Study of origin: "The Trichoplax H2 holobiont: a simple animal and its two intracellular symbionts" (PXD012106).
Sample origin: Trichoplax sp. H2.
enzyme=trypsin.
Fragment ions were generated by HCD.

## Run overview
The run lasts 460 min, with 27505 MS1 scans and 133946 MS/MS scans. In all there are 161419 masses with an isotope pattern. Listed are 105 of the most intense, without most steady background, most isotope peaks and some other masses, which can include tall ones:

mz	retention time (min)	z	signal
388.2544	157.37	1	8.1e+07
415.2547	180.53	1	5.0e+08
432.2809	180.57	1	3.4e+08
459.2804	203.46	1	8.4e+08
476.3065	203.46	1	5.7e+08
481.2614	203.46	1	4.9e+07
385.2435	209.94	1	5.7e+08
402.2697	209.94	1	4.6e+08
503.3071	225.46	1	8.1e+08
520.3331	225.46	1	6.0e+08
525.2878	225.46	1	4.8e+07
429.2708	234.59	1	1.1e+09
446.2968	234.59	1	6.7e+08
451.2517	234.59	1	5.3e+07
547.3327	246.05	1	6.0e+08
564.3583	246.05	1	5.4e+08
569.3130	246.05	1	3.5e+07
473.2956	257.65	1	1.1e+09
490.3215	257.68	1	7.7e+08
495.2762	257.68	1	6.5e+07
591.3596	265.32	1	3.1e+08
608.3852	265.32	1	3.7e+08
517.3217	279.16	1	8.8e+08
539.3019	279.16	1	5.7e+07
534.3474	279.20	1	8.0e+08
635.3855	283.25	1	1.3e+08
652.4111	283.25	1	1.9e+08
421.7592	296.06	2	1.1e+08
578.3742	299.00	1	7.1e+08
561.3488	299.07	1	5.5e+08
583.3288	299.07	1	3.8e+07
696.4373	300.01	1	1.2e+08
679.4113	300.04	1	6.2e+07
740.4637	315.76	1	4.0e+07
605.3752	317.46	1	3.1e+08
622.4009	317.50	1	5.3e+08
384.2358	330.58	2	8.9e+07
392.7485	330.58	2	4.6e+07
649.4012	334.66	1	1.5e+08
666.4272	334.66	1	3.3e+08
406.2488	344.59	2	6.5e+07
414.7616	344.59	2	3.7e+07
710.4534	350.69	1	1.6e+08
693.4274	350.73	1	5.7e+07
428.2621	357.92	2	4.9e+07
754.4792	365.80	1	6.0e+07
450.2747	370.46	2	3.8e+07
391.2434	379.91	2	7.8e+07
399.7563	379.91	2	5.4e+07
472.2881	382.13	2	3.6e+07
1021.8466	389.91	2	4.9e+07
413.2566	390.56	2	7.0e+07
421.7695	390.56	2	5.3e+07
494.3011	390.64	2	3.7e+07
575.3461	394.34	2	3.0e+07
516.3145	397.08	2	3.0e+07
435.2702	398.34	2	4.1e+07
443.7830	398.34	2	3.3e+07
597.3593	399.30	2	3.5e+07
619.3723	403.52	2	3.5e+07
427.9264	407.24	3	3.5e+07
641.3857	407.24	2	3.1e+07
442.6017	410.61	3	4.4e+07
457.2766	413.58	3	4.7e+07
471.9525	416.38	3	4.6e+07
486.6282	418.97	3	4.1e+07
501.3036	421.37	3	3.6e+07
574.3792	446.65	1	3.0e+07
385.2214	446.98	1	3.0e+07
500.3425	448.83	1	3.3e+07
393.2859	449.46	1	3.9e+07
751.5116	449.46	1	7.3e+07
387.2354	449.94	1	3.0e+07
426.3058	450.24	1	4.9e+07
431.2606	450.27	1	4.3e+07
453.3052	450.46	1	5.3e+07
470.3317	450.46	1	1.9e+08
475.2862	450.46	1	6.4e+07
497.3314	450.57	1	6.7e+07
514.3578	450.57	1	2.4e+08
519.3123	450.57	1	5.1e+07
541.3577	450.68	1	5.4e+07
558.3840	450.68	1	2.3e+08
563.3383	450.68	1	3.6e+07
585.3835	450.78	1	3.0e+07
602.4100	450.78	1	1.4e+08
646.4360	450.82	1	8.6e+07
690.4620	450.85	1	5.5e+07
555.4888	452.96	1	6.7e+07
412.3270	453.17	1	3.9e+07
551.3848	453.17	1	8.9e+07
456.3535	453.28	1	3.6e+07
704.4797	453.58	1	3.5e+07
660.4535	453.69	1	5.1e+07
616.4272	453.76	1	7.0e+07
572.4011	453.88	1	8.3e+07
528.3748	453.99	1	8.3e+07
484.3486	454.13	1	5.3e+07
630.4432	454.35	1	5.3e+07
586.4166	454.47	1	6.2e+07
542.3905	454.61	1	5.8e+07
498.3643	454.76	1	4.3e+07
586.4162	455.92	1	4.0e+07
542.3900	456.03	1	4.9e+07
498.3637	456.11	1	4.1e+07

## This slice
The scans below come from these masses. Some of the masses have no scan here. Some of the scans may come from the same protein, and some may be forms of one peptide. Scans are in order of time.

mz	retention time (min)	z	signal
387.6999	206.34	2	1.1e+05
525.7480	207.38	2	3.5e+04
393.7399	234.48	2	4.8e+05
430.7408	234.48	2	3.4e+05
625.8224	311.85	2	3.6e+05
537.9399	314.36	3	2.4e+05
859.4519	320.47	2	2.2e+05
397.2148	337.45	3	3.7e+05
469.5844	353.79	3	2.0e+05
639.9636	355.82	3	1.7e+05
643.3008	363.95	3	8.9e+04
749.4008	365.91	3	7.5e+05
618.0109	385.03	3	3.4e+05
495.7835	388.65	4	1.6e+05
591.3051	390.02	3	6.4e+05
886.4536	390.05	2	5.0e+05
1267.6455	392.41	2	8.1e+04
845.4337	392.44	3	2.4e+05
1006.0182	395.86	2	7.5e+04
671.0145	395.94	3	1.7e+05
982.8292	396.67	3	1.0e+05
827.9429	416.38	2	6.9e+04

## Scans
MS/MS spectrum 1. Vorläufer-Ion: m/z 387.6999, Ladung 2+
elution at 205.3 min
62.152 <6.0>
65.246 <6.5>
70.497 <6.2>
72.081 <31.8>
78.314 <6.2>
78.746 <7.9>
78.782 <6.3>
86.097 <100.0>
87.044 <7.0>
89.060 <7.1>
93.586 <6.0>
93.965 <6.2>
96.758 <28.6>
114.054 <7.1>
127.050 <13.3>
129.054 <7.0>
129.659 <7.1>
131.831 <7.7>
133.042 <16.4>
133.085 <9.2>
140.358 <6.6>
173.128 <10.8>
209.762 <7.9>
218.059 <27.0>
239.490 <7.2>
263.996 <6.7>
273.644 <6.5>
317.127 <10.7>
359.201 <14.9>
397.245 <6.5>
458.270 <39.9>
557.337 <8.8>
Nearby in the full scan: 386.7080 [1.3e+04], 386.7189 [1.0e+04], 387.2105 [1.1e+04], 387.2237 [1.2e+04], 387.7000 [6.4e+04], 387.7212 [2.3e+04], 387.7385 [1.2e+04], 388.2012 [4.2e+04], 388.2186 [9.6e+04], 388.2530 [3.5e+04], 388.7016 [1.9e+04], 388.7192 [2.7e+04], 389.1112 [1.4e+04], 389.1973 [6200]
Rank 1: C[+57.0215]GVVSPR
Confidence: probable
Interpreted peaks:
* 72.081 = imm V
* 133.042 = a1
* 218.059 = b2
* 317.127 = b3
* 359.201 = y3
* 458.270 = y4
* 557.337 = y5

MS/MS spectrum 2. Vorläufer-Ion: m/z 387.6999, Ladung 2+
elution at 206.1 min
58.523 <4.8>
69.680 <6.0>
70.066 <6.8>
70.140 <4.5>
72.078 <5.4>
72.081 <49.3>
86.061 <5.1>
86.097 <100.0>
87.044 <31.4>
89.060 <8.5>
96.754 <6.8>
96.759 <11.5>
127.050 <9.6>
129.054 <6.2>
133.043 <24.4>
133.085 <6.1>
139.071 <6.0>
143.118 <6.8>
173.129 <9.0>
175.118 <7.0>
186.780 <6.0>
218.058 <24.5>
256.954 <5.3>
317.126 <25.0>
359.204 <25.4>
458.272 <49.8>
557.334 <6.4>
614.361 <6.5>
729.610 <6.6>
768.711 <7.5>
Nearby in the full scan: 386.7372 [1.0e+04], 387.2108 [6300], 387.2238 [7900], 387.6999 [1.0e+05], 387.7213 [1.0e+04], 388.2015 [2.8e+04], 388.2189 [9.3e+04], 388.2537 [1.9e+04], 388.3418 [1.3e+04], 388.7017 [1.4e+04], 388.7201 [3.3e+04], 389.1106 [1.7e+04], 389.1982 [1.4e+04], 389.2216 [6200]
The same precursor as scan 1. Recurring here: that scan's b2, b3, y3, y4 and y5.
Rank 1: C[+57.0215]GVVSPR
Confidence: secure
Interpreted peaks:
* 70.066 = imm P
* 72.081 = imm V
* 133.043 = a1
* 175.118 = y1
* 218.058 = b2
* 317.126 = b3
* 359.204 = y3
* 458.272 = y4
* 557.334 = y5
* 614.361 = y6

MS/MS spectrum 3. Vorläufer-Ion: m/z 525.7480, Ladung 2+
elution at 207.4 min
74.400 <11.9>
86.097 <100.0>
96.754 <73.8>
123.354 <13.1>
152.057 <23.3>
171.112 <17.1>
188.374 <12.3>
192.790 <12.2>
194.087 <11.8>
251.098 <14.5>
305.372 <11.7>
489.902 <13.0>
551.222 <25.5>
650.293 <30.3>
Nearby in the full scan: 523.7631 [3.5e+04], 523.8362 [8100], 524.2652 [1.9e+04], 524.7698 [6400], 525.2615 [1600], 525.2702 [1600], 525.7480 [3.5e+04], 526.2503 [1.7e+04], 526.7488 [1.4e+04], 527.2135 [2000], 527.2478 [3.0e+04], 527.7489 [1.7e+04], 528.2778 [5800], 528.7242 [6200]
Rank 1: IGTEVESC[+57.0215]R
Confidence: probable
Interpreted peaks:
* 86.097 = imm L/I
* 171.112 = b2
* 551.222 = y4
* 650.293 = y5

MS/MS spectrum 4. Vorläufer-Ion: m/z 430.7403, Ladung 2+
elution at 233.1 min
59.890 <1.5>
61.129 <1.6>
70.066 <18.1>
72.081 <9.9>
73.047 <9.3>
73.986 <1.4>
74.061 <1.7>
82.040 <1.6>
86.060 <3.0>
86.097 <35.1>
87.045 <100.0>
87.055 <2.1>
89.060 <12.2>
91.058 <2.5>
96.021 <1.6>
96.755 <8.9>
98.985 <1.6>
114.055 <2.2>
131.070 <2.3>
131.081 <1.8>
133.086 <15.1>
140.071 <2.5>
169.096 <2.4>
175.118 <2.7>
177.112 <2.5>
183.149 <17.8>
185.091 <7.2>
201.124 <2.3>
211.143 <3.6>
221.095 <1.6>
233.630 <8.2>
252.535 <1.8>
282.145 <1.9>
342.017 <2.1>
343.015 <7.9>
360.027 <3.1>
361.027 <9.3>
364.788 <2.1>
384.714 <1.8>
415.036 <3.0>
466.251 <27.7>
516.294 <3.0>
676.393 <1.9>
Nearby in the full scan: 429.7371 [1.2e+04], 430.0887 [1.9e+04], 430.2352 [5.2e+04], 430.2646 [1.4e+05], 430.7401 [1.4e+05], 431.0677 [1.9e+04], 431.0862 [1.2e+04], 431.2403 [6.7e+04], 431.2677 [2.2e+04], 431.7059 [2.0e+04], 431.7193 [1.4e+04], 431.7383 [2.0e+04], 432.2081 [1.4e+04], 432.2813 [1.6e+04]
Rank 1: [+42.0106]-AAPIPHGR
Confidence: secure
Interpreted peaks:
* 70.066 = imm P
* 86.060 = a1
* 86.097 = imm L/I
* 114.055 = b1
* 175.118 = y1
* 185.091 = b2
* 233.630 = y4++
* 282.145 = b3
* 466.251 = y4
* 676.393 = y6

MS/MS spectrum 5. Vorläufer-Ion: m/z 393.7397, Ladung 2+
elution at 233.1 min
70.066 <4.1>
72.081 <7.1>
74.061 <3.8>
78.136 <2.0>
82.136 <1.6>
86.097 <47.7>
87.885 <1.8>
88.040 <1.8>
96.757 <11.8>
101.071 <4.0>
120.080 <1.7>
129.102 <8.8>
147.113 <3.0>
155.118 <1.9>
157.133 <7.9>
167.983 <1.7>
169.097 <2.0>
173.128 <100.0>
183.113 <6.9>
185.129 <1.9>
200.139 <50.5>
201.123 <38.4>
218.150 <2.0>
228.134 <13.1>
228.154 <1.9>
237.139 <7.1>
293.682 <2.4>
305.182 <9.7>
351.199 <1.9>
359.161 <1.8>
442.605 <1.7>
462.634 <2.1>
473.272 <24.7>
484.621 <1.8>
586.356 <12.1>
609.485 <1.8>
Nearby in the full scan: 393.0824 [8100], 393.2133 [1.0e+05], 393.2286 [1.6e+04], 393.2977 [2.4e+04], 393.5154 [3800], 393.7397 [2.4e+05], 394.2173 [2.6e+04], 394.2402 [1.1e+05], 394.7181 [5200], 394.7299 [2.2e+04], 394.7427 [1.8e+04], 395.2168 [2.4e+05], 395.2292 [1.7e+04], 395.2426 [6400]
Rank 1: TVLPASAK
Confidence: secure
Interpreted peaks:
* 70.066 = imm P
* 72.081 = imm V
* 74.061 = a1
* 86.097 = imm L/I
* 129.102 = y1-H2O
* 147.113 = y1
* 169.097 = int. PA
* 173.128 = a2
* 183.113 = b2-H2O
* 200.139 = y2-H2O
* 201.123 = b2
* 218.150 = y2
* 228.134 = y5-H2O++
* 237.139 = y5++
* 293.682 = y6++
* 305.182 = y3
* 473.272 = y5
* 586.356 = y6

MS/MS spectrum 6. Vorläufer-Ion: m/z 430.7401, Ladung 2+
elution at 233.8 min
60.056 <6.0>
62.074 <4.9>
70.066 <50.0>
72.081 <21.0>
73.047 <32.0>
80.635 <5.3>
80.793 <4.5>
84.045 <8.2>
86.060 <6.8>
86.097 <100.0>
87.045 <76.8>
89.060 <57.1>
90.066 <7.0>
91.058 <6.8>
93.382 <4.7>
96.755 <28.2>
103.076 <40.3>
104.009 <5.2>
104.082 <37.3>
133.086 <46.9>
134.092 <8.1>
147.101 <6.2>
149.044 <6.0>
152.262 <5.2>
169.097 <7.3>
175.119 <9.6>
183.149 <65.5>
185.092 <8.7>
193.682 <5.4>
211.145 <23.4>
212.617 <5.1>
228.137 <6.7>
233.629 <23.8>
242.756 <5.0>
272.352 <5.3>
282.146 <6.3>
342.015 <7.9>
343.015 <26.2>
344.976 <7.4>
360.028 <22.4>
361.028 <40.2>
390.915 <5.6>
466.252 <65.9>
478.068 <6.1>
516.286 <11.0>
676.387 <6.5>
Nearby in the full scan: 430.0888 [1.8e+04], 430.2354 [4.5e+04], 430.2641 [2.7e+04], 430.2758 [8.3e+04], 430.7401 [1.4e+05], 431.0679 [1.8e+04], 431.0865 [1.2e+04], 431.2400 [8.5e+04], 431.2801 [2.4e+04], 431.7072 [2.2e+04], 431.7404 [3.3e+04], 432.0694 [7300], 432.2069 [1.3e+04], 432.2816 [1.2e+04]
Same precursor as scan 4. The peaks in common include scan 4's b2, b3, y1, y4, y4++ and y6.
Rank 1: [+42.0106]-AAPIPHGR
Confidence: probable
Interpreted peaks:
* 70.066 = imm P
* 86.060 = a1
* 86.097 = imm L/I
* 175.119 = y1
* 185.092 = b2
* 233.629 = y4++
* 282.146 = b3
* 466.252 = y4
* 676.387 = y6

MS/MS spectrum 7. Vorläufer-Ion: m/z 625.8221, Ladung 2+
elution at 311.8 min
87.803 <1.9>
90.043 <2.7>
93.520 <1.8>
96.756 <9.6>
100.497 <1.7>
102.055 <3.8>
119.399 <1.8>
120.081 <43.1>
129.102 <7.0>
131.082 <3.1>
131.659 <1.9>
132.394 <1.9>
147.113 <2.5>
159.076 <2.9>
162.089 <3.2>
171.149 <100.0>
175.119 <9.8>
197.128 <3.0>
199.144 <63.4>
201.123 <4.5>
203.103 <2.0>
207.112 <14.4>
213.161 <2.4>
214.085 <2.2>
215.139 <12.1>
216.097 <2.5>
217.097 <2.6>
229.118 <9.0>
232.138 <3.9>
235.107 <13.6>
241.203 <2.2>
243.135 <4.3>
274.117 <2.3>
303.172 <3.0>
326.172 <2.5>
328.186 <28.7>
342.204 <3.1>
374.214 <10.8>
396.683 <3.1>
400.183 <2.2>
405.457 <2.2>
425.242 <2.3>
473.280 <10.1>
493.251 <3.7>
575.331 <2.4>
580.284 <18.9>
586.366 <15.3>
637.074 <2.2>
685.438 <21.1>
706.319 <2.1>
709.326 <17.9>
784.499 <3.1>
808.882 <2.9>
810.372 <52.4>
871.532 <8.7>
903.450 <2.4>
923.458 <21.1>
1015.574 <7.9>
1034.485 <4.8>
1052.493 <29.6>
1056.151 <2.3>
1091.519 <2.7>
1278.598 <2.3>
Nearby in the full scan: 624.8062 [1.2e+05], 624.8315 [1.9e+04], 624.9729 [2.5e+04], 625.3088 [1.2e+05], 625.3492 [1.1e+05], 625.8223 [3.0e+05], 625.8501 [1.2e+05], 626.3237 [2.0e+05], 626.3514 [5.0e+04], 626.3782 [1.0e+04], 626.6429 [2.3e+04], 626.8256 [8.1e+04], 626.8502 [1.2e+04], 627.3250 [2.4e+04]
Rank 1: VVELTESNFGR
Confidence: secure
Interpreted peaks:
* 102.055 = imm E
* 120.081 = imm F
* 171.149 = a2
* 175.119 = y1
* 197.128 = int. LT-H2O
* 199.144 = b2
* 201.123 = int. VE-CO
* 215.139 = int. LT
* 229.118 = int. VE
* 232.138 = y2
* 243.135 = int. EL
* 328.186 = b3
* 342.204 = int. VEL
* 396.683 = y7-H2O++
* 493.251 = y4
* 580.284 = y5
* 709.326 = y6
* 810.372 = y7
* 923.458 = y8
* 1034.485 = y9-H2O
* 1052.493 = y9
Probably co-isolated: FSGSSVVIVAQR, 2+, precursor 625.35. Ions: b2 235.107, y3 374.214, y4 473.280, y5 586.366, y6 685.438, y7 784.499, y8 871.532

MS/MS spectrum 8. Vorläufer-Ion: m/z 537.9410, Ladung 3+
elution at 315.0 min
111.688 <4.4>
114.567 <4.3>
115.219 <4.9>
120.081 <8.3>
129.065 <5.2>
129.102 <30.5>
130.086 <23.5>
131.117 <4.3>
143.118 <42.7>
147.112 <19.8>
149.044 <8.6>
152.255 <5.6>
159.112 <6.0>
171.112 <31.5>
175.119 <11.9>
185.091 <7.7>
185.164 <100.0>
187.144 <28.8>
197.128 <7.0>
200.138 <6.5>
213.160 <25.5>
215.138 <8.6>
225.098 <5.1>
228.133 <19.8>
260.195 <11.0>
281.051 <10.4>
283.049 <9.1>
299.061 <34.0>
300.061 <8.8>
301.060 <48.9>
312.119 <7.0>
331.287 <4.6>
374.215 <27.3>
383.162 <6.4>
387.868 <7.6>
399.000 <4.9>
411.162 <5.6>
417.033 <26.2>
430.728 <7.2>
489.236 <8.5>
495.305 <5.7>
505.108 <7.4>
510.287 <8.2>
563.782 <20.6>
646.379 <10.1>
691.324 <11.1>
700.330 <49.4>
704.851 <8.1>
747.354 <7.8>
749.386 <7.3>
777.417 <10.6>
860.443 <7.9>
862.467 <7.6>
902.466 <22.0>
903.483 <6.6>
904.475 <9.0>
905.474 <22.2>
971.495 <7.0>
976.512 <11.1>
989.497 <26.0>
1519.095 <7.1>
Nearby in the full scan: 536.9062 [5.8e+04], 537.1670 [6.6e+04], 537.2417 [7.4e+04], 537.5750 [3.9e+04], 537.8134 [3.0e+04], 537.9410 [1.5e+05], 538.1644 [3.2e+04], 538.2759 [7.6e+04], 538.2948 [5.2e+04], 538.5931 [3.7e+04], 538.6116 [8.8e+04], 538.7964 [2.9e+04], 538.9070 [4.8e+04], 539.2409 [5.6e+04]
Rank 1: VIGTDHSATQLDQAR
Confidence: secure
Interpreted peaks:
* 175.119 = y1
* 185.164 = a2
* 213.160 = b2
* 374.215 = y3
* 411.162 = int. GTDH
* 489.236 = y4
* 563.782 = y10++
* 691.324 = y13-H2O++
* 700.330 = y13++
* 902.466 = y8
* 971.495 = y9-H2O
* 989.497 = y9

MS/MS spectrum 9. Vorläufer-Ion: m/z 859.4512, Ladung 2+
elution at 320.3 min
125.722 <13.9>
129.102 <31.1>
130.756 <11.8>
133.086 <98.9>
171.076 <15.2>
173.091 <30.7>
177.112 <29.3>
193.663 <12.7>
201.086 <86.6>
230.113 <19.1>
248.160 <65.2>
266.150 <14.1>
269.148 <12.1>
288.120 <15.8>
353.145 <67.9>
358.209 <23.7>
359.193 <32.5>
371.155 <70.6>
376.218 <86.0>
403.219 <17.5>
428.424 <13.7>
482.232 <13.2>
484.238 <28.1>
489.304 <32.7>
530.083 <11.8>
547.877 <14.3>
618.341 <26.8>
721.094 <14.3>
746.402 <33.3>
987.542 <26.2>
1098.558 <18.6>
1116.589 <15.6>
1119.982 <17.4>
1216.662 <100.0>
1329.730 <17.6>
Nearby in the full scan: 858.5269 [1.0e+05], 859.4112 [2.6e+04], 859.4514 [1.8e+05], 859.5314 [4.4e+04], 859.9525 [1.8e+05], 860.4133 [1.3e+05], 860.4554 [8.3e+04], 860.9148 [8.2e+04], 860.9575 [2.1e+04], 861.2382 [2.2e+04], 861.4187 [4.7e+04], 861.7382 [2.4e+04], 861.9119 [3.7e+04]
Rank 1: AESTITQQIQEIQTK
Confidence: secure
Interpreted peaks:
* 129.102 = y1-H2O
* 173.091 = a2
* 201.086 = b2
* 230.113 = int. TQ
* 248.160 = y2
* 288.120 = b3
* 358.209 = y3-H2O
* 359.193 = y3-NH3
* 371.155 = b4-H2O
* 376.218 = y3
* 403.219 = int. STIT
* 484.238 = b5-H2O
* 489.304 = y4
* 618.341 = y5
* 746.402 = y6
* 987.542 = y8
* 1098.558 = y9-NH3
* 1216.662 = y10
* 1329.730 = y11

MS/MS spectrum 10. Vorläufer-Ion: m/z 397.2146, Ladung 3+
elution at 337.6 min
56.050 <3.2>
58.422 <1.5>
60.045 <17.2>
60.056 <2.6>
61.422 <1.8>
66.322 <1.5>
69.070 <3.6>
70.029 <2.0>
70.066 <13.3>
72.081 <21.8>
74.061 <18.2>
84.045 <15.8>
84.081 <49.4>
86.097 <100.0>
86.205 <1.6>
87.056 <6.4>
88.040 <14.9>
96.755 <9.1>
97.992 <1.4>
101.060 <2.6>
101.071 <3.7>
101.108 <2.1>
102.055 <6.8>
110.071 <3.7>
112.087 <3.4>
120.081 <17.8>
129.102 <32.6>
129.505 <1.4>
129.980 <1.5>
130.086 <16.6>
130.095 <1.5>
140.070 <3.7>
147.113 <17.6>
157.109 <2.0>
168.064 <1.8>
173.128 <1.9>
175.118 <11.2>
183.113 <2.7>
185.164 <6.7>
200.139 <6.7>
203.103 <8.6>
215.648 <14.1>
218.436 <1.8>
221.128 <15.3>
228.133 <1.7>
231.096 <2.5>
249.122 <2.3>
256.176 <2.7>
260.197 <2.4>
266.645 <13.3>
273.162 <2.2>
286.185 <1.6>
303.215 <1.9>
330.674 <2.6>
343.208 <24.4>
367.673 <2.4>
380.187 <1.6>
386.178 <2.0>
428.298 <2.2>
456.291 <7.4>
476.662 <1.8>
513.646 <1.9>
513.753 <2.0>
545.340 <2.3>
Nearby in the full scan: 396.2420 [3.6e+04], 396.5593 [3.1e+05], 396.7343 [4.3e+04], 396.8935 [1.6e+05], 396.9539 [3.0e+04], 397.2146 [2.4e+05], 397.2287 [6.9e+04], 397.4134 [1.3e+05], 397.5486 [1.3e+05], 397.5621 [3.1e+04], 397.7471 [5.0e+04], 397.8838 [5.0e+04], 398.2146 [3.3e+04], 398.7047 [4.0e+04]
Rank 1: RVSISDNRDK
Confidence: probable
Interpreted peaks:
* 60.045 = imm S
* 72.081 = imm V
* 74.061 = y1++
* 84.081 = imm K-NH3
* 86.097 = imm L/I
* 87.056 = imm N
* 88.040 = imm D
* 101.108 = imm K
* 112.087 = imm R-NH3
* 120.081 = b2-NH3++
* 129.102 = y1-H2O
* 130.086 = y1-NH3
* 147.113 = y1
* 256.176 = b2
* 266.645 = y4++
* 343.208 = b3
* 367.673 = y6++
* 386.178 = int. DNR
* 428.298 = a4
* 456.291 = b4
* 513.753 = b9-NH3++

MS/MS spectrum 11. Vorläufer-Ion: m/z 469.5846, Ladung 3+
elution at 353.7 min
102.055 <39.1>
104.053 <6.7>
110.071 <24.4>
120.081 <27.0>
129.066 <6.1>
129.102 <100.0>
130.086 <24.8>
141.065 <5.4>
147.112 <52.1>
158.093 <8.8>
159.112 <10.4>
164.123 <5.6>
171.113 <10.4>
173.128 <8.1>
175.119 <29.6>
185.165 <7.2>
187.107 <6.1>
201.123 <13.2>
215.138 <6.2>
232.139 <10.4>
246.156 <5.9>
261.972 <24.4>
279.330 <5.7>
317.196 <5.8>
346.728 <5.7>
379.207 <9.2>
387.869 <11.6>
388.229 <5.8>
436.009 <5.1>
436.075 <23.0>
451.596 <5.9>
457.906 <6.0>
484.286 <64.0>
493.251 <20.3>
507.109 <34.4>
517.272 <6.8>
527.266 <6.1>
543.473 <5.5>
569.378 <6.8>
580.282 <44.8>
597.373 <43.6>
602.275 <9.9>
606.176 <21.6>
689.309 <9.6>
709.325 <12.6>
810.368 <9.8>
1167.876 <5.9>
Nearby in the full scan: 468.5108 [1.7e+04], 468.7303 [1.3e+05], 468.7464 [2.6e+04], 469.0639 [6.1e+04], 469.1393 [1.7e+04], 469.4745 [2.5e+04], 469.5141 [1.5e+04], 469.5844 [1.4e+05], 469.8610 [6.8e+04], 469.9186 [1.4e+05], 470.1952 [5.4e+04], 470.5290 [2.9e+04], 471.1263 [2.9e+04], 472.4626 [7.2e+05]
Compared with scan 7, this peptide measures about 156.10 Da heavier. Recurring here: that scan's y1, y2, y4, y5, y6 and y7. Shifted by that mass: scan 7's b3 to 484.286 (b4 here).
Rank 1: RVVELTESNFGR
Confidence: secure
Interpreted peaks:
* 102.055 = imm E
* 120.081 = b2-NH3++
* 158.093 = y1-NH3
* 175.119 = y1
* 232.139 = y2
* 379.207 = y3
* 484.286 = b4
* 493.251 = y4
* 569.378 = a5
* 580.282 = y5
* 597.373 = b5
* 709.325 = y6
* 810.368 = y7

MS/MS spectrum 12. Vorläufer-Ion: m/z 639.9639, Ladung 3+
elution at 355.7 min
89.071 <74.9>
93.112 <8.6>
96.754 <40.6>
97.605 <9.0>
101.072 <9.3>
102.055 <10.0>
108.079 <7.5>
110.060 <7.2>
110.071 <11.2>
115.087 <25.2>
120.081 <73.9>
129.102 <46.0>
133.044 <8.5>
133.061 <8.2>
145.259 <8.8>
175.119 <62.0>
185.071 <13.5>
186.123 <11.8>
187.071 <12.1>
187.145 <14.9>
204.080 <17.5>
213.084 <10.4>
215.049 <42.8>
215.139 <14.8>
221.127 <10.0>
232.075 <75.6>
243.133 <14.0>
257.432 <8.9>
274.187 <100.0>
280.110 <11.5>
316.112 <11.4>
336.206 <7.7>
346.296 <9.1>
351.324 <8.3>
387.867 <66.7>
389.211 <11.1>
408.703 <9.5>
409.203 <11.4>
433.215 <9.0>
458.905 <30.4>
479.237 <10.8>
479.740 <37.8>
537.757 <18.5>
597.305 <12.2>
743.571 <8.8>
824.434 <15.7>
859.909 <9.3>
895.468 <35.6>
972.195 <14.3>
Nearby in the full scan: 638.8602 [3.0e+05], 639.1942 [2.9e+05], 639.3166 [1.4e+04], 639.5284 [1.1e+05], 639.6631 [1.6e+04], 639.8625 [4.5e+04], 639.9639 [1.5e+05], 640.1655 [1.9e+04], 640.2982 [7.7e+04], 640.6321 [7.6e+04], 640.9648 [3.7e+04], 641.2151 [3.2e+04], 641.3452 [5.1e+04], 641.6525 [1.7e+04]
Rank 1: AC[+57.0215]FTEADEVANLHADVR
Confidence: probable
Interpreted peaks:
* 102.055 = imm E
* 110.071 = imm H
* 120.081 = imm F
* 133.044 = imm C(cam)
* 175.119 = y1
* 204.080 = a2
* 232.075 = b2
* 274.187 = y2
* 316.112 = int. EAD
* 389.211 = y3
* 597.305 = y5
* 824.434 = y7
* 895.468 = y8

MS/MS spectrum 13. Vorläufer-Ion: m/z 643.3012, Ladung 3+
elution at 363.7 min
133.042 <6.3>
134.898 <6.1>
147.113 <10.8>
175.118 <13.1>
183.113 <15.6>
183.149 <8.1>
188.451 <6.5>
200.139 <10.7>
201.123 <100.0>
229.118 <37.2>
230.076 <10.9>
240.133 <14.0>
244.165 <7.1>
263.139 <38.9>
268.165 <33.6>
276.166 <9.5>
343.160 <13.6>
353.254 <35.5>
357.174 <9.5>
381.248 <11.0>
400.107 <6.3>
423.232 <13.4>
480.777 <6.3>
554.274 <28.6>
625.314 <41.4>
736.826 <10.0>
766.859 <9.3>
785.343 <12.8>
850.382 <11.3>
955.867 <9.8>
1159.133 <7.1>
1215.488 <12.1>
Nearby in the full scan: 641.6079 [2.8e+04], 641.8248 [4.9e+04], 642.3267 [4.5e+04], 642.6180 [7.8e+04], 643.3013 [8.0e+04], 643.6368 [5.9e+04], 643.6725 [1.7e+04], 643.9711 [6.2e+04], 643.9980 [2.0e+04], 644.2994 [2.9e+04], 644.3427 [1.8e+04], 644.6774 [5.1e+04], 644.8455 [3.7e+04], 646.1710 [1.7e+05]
Rank 1: IDNIEKAEETC[+57.0215]AMFTR
Confidence: secure
Interpreted peaks:
* 133.042 = imm C(cam)
* 175.118 = y1
* 200.139 = int. KA
* 201.123 = a2
* 229.118 = b2
* 230.076 = int. DN
* 276.166 = y2
* 343.160 = b3
* 357.174 = int. NIE
* 423.232 = y3
* 554.274 = y4
* 625.314 = y5
* 736.826 = y12++
* 785.343 = y6
* 850.382 = y14++

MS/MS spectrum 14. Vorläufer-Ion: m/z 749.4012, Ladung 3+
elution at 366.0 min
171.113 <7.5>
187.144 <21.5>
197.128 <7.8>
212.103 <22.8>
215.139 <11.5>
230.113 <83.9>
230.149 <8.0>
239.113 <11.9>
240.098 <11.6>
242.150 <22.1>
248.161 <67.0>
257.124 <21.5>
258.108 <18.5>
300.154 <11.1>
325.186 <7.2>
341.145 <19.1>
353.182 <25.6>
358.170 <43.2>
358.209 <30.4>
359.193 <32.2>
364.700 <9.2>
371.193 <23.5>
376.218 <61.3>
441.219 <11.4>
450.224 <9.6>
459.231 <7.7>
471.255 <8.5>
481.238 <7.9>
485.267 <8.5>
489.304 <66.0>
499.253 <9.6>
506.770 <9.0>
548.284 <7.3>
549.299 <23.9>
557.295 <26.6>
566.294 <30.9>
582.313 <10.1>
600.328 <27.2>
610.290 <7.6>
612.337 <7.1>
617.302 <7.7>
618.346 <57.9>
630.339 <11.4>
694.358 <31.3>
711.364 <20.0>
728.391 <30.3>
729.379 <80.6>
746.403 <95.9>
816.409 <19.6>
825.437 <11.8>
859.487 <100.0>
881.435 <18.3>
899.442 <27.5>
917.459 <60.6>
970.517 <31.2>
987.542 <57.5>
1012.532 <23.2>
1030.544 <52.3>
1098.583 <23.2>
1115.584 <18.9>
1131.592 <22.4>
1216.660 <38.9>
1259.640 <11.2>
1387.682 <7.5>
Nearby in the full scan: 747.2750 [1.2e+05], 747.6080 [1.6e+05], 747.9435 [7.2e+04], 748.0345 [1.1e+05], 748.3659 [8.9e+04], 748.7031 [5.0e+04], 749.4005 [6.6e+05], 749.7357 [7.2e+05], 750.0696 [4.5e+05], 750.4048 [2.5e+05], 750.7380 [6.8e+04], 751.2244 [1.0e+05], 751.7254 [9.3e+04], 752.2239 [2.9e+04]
Compared with scan 9, the neutral mass is about 528.29 Da heavier. Recurring here: scan 9's y2, y3, y4, y5, y6, y8 and y10. Moved by the same mass: that scan's b2 to 729.379 (b7 here), b3 to 816.409 (b8 here).
Rank 1: LGTEKAESTITQQIQEIQTK
Confidence: secure
Interpreted peaks:
* 171.113 = b2
* 187.144 = int. TI-CO
* 197.128 = int. TI-H2O
* 212.103 = int. TQ-H2O
* 215.139 = int. TI
* 230.113 = int. TQ
* 230.149 = y2-H2O
* 240.098 = int. QE-H2O
* 242.150 = int. QI
* 248.161 = y2
* 257.124 = int. QQ
* 258.108 = int. QE
* 353.182 = int. IQE-H2O
* 358.170 = int. TQQ
* 358.209 = y3-H2O
* 359.193 = y3-NH3
* 364.700 = y6-H2O++
* 371.193 = int. IQE
* 376.218 = y3
* 450.224 = b9-H2O++
* 459.231 = b9++
* 471.255 = int. ITQQ
* 485.267 = y8-H2O++
* 489.304 = y4
* 499.253 = int. QIQE
* 506.770 = b10-H2O++
* 549.299 = y9-H2O++
* 557.295 = b11-H2O++
* 566.294 = b11++
* 600.328 = b6
* 618.346 = y5
* 630.339 = b12++
* 694.358 = b13++
* 711.364 = b7-H2O
* 728.391 = y6-H2O
* 729.379 = b7
* 746.403 = y6
* 816.409 = b8
* 859.487 = y7
* 899.442 = b9-H2O
* 917.459 = b9
* 970.517 = y8-NH3
* 987.542 = y8
* 1012.532 = b10-H2O
* 1030.544 = b10
* 1098.583 = y9-NH3
* 1131.592 = b11
* 1216.660 = y10
* 1259.640 = b12
* 1387.682 = b13

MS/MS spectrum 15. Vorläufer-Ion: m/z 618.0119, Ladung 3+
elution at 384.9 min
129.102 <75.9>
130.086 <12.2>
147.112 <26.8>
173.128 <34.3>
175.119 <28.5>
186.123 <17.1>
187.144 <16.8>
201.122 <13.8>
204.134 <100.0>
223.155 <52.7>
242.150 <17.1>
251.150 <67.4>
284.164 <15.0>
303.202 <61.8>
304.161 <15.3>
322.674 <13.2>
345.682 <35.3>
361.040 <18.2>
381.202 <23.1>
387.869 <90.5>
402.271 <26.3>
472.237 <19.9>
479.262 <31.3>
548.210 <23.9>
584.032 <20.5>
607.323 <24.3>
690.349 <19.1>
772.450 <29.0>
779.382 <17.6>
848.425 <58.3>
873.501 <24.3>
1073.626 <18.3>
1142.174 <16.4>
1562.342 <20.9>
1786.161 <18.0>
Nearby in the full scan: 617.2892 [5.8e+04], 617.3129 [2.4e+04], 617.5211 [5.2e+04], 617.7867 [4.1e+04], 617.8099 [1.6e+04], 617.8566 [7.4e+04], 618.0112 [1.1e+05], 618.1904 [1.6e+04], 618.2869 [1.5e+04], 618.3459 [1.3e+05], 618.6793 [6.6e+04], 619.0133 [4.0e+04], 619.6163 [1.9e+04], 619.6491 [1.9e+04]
Rank 1: HLLDQTASLTEQIVVGK
Confidence: secure
Interpreted peaks:
* 129.102 = y1-H2O
* 130.086 = y1-NH3
* 147.112 = y1
* 173.128 = int. SL-CO
* 186.123 = y2-H2O
* 201.122 = int. SL
* 204.134 = y2
* 223.155 = a2
* 242.150 = int. QI
* 251.150 = b2
* 303.202 = y3
* 304.161 = b5++
* 345.682 = b6-H2O++
* 381.202 = b7-H2O++
* 402.271 = y4
* 472.237 = int. LTEQ
* 479.262 = b4
* 607.323 = b5
* 690.349 = b6-H2O
* 772.450 = y7
* 848.425 = b8-H2O
* 873.501 = y8
* 1073.626 = y10

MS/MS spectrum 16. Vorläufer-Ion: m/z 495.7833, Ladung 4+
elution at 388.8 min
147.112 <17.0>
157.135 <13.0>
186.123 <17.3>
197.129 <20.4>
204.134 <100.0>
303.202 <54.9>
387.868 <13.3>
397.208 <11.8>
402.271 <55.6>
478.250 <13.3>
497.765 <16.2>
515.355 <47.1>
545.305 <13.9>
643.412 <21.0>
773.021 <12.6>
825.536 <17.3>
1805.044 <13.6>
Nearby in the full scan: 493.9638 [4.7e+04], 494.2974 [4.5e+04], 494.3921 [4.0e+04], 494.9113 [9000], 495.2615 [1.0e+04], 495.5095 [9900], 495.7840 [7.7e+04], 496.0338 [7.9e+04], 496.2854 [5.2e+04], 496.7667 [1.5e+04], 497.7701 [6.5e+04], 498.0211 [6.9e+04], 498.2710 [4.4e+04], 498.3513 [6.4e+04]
Relative to scan 15, this peptide measures about 128.09 Da heavier. Recurring here: scan 15's y1, y2, y3 and y4.
Rank 1: KHLLDQTASLTEQIVVGK
Confidence: probable
Interpreted peaks:
* 147.112 = y1
* 186.123 = y2-H2O
* 204.134 = y2
* 303.202 = y3
* 402.271 = y4
* 497.765 = b9++
* 515.355 = y5
* 545.305 = b10-H2O++
* 643.412 = y6

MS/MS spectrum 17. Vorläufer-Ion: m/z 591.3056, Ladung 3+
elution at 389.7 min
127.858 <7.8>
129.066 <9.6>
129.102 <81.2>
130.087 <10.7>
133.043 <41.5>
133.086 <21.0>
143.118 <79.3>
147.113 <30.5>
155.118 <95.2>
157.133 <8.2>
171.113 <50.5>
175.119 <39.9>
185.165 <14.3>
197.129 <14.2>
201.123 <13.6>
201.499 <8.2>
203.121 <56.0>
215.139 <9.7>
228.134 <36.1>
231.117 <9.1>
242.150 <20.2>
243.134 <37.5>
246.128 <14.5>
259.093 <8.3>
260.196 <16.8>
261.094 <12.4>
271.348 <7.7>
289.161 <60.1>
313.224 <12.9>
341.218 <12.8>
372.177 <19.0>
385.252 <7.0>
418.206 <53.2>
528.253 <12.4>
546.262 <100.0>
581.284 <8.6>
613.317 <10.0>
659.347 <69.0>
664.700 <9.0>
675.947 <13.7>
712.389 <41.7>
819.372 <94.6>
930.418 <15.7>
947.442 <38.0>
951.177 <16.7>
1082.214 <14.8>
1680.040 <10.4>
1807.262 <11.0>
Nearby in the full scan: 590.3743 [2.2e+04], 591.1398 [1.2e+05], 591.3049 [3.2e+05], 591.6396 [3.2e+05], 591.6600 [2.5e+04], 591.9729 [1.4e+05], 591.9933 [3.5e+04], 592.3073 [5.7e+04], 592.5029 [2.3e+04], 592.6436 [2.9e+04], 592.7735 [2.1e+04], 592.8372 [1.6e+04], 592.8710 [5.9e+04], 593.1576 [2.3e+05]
Rank 1: VAGILEEIQC[+57.0215]LQENR
Confidence: secure
Interpreted peaks:
* 129.066 = int. AG
* 133.043 = imm C(cam)
* 143.118 = a2
* 171.113 = b2
* 175.119 = y1
* 215.139 = int. LE-CO
* 228.134 = b3
* 242.150 = int. IQ
* 243.134 = int. LE
* 259.093 = int. EE
* 289.161 = y2
* 313.224 = a4
* 341.218 = b4
* 372.177 = int. LEE
* 418.206 = y3
* 528.253 = y4-H2O
* 546.262 = y4
* 659.347 = y5
* 712.389 = b7
* 819.372 = y6
* 930.418 = y7-NH3
* 947.442 = y7

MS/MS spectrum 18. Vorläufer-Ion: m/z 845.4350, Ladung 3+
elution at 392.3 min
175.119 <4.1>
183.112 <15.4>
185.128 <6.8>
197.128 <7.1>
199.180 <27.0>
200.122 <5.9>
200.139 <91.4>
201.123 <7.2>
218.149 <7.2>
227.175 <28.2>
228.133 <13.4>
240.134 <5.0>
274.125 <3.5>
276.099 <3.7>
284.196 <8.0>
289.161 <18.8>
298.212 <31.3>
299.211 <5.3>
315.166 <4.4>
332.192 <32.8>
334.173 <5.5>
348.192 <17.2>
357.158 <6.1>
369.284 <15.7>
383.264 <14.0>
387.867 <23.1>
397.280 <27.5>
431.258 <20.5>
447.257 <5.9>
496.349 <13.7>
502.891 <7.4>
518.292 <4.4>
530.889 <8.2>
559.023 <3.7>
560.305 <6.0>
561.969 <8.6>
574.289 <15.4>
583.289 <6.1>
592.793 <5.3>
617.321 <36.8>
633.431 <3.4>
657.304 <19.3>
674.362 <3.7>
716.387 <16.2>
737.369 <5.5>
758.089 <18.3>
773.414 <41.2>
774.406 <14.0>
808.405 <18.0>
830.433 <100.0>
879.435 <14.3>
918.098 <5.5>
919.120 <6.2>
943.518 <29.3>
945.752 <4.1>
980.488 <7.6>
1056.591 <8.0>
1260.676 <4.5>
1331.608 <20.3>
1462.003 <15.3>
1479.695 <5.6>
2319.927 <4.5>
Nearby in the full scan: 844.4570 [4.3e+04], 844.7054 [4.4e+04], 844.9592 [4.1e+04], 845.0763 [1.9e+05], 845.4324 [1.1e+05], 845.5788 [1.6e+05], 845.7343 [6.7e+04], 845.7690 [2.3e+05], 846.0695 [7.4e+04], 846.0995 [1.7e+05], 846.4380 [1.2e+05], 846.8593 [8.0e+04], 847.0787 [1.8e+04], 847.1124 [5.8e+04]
Rank 1: LLAVVGDEDTC[+57.0215]TGFLLGGVGEVNAK
Confidence: secure
Interpreted peaks:
* 185.128 = int. LA
* 199.180 = a2
* 200.139 = y2-H2O
* 201.123 = y2-NH3
* 218.149 = y2
* 227.175 = b2
* 228.133 = int. LGG
* 284.196 = int. LAV
* 298.212 = b3
* 315.166 = y3-NH3
* 332.192 = y3
* 369.284 = a4
* 383.264 = int. LAVV
* 397.280 = b4
* 431.258 = y4
* 496.349 = b5
* 560.305 = y5
* 617.321 = y6
* 716.387 = y7
* 773.414 = y8
* 830.433 = y9
* 943.518 = y10
* 1056.591 = y11
* 1260.676 = y13
* 1331.608 = b13

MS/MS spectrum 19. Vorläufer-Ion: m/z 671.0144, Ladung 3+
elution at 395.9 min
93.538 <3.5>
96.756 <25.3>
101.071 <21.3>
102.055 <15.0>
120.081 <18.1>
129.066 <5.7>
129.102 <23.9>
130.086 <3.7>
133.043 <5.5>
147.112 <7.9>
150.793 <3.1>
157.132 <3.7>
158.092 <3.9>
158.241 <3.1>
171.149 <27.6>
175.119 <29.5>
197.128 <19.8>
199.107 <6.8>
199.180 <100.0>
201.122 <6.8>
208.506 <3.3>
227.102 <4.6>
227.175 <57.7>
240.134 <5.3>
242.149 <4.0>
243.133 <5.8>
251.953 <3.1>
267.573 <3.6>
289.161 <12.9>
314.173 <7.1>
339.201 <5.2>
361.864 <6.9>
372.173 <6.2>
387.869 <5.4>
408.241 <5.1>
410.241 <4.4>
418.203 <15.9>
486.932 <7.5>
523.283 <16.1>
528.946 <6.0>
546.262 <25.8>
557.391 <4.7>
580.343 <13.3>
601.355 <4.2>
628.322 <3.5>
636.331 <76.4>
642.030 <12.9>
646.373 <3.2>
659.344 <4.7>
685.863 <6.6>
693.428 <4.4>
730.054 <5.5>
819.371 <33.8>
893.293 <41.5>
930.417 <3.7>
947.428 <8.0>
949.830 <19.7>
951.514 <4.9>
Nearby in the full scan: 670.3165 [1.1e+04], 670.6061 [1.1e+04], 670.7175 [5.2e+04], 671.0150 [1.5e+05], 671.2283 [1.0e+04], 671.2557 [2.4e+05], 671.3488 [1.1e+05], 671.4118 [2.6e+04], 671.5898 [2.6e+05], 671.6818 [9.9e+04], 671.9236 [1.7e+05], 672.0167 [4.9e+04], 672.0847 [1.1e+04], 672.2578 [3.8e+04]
Against scan 17, this peptide measures about 239.13 Da heavier. The peaks in common include scan 17's y1, y2, y3, y4, y5, y6 and y7. Shifted by that mass: that scan's b2 to 410.241 (b4 here), b4 to 580.343 (b6 here), b7 to 951.514 (b9 here).
Rank 1: [-17.0265]-QKVAGILEEIQC[+57.0215]LQENR
Confidence: secure
Interpreted peaks:
* 101.071 = imm Q
* 102.055 = imm E
* 133.043 = imm C(cam)
* 158.092 = y1-NH3
* 175.119 = y1
* 240.134 = b2
* 242.149 = int. AGI
* 289.161 = y2
* 339.201 = b3
* 372.173 = int. LEE
* 410.241 = b4
* 418.203 = y3
* 546.262 = y4
* 580.343 = b6
* 659.344 = y5
* 693.428 = b7
* 819.371 = y6
* 930.417 = y7-NH3
* 947.428 = y7
* 951.514 = b9

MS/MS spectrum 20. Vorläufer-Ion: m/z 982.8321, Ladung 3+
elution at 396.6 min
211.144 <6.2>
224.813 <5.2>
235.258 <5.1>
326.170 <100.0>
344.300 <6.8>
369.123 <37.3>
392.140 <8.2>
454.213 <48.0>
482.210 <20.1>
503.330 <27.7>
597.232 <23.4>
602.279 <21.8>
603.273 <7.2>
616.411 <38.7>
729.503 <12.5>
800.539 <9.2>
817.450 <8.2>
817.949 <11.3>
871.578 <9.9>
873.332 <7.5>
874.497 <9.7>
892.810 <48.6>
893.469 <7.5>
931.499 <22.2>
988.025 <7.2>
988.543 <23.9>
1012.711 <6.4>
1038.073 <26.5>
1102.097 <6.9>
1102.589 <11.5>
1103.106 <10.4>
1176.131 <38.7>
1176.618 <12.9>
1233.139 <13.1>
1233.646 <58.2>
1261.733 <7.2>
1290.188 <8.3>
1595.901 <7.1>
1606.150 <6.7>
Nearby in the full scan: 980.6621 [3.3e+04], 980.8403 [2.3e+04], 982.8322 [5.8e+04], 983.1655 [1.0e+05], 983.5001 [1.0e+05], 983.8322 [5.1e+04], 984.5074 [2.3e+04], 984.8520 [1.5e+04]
Rank 1: C[+39.9949]GAPIDFEVIDIKDESSTDAAIISLKR
Confidence: favoured
Interpreted peaks:
* 326.170 = int. PID
* 369.123 = b4
* 454.213 = a5
* 482.210 = b5
* 503.330 = y4
* 597.232 = b6
* 616.411 = y5
* 729.503 = y6
* 800.539 = y7
* 817.450 = y15++
* 817.949 = y15++ M+1
* 871.578 = y8
* 873.332 = b8
* 931.499 = y17++
* 988.025 = y18++
* 1102.097 = y20++
* 1233.139 = y22++
* 1261.733 = y12

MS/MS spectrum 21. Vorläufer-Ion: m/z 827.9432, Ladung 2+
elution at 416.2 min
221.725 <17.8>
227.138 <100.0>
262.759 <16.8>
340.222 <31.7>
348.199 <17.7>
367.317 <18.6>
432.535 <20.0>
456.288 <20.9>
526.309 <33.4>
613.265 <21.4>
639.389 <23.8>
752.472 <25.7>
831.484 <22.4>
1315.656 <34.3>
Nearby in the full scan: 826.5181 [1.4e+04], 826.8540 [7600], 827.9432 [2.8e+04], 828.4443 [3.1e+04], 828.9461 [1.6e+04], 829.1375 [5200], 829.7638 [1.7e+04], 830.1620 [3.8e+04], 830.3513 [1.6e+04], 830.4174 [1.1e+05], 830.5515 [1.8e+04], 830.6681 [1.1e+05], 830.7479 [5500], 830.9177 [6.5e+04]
Rank 1: [+42.0106]-ALLDDADFIITHIR
Confidence: probable
Interpreted peaks:
* 227.138 = b2
* 340.222 = b3
* 526.309 = y4
* 639.389 = y5
* 752.472 = y6
* 1315.656 = y11

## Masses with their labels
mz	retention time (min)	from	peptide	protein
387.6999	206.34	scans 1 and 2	C[+57.0215]GVVSPR	40S ribosomal protein S15a (B3SDQ2)
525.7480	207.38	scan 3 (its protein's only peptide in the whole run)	IGTEVESC[+57.0215]R	Transmembrane 9 superfamily member (B3RUA1) (rests on one peptide)
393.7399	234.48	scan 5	TVLPASAK	Dolichyl-diphosphooligosaccharide--protein glycosyltransferase subunit 1 (B3RXZ4)
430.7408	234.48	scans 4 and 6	[+42.0106]-AAPIPHGR	V-type proton ATPase subunit F (B3RMB4)
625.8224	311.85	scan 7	VVELTESNFGR	Calsequestrin (B3RTQ7)
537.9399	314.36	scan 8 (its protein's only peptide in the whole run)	VIGTDHSATQLDQAR	Methyltransferase type 11 domain-containing protein (B3S9J8) (rests on one peptide)
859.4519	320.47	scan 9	AESTITQQIQEIQTK	Dolichyl-diphosphooligosaccharide--protein glycosyltransferase subunit 1 (B3RXZ4)
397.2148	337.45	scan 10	RVSISDNRDK	Dolichyl-diphosphooligosaccharide--protein glycosyltransferase subunit 1 (B3RXZ4)
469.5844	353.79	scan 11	RVVELTESNFGR	Calsequestrin (B3RTQ7)
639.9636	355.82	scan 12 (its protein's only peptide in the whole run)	AC[+57.0215]FTEADEVANLHADVR	SH3 domain-containing protein (B3S5Q2) (rests on one peptide)
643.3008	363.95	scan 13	IDNIEKAEETC[+57.0215]AMFTR	N-alpha-acetyltransferase 15, NatA auxiliary subunit (B3RYH3)
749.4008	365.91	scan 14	LGTEKAESTITQQIQEIQTK	Dolichyl-diphosphooligosaccharide--protein glycosyltransferase subunit 1 (B3RXZ4)
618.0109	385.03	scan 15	HLLDQTASLTEQIVVGK	Dolichyl-diphosphooligosaccharide--protein glycosyltransferase subunit 1 (B3RXZ4)
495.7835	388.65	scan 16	KHLLDQTASLTEQIVVGK	Dolichyl-diphosphooligosaccharide--protein glycosyltransferase subunit 1 (B3RXZ4)
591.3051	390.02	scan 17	VAGILEEIQC[+57.0215]LQENR	Dolichyl-diphosphooligosaccharide--protein glycosyltransferase subunit 1 (B3RXZ4)
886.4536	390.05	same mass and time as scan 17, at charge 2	VAGILEEIQC[+57.0215]LQENR	Dolichyl-diphosphooligosaccharide--protein glycosyltransferase subunit 1 (B3RXZ4)
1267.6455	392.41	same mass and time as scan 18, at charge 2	LLAVVGDEDTC[+57.0215]TGFLLGGVGEVNAK	V-type proton ATPase subunit F (B3RMB4)
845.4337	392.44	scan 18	LLAVVGDEDTC[+57.0215]TGFLLGGVGEVNAK	V-type proton ATPase subunit F (B3RMB4)
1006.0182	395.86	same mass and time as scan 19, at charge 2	[-17.0265]-QKVAGILEEIQC[+57.0215]LQENR	Dolichyl-diphosphooligosaccharide--protein glycosyltransferase subunit 1 (B3RXZ4)
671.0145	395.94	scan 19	[-17.0265]-QKVAGILEEIQC[+57.0215]LQENR	Dolichyl-diphosphooligosaccharide--protein glycosyltransferase subunit 1 (B3RXZ4)
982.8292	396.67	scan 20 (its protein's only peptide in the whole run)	C[+39.9949]GAPIDFEVIDIKDESSTDAAIISLKR (uncertain)	Isopropylmalate dehydrogenase-like domain-containing protein (B3RY01), if the peptide is right (rests on one peptide)
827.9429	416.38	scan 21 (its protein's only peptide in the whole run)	[+42.0106]-ALLDDADFIITHIR	Target of rapamycin complex 2 subunit MAPKAP1 (B3RIM0) (rests on one peptide)

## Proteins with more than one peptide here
- Scans 4, 6 and 18: 2 peptides of V-type proton ATPase subunit F (TRIADDRAFT_37267, B3RMB4, Trichoplax adhaerens). These scans cover residues 2-9 and 16-40 of its 128 residues.
- Scans 5, 9, 10, 14, 15, 16, 17 and 19: 8 peptides of Dolichyl-diphosphooligosaccharide--protein glycosyltransferase subunit 1 (TRIADDRAFT_56383, B3RXZ4, Trichoplax adhaerens). These scans cover residues 51-60, 233-240, 405-421, 469-488 and 493-510 of its 541 residues.
- Scans 7 and 11: 2 peptides of Calsequestrin (TRIADDRAFT_56011, B3RTQ7, Trichoplax adhaerens). These scans cover residues 48-59 of its 373 residues.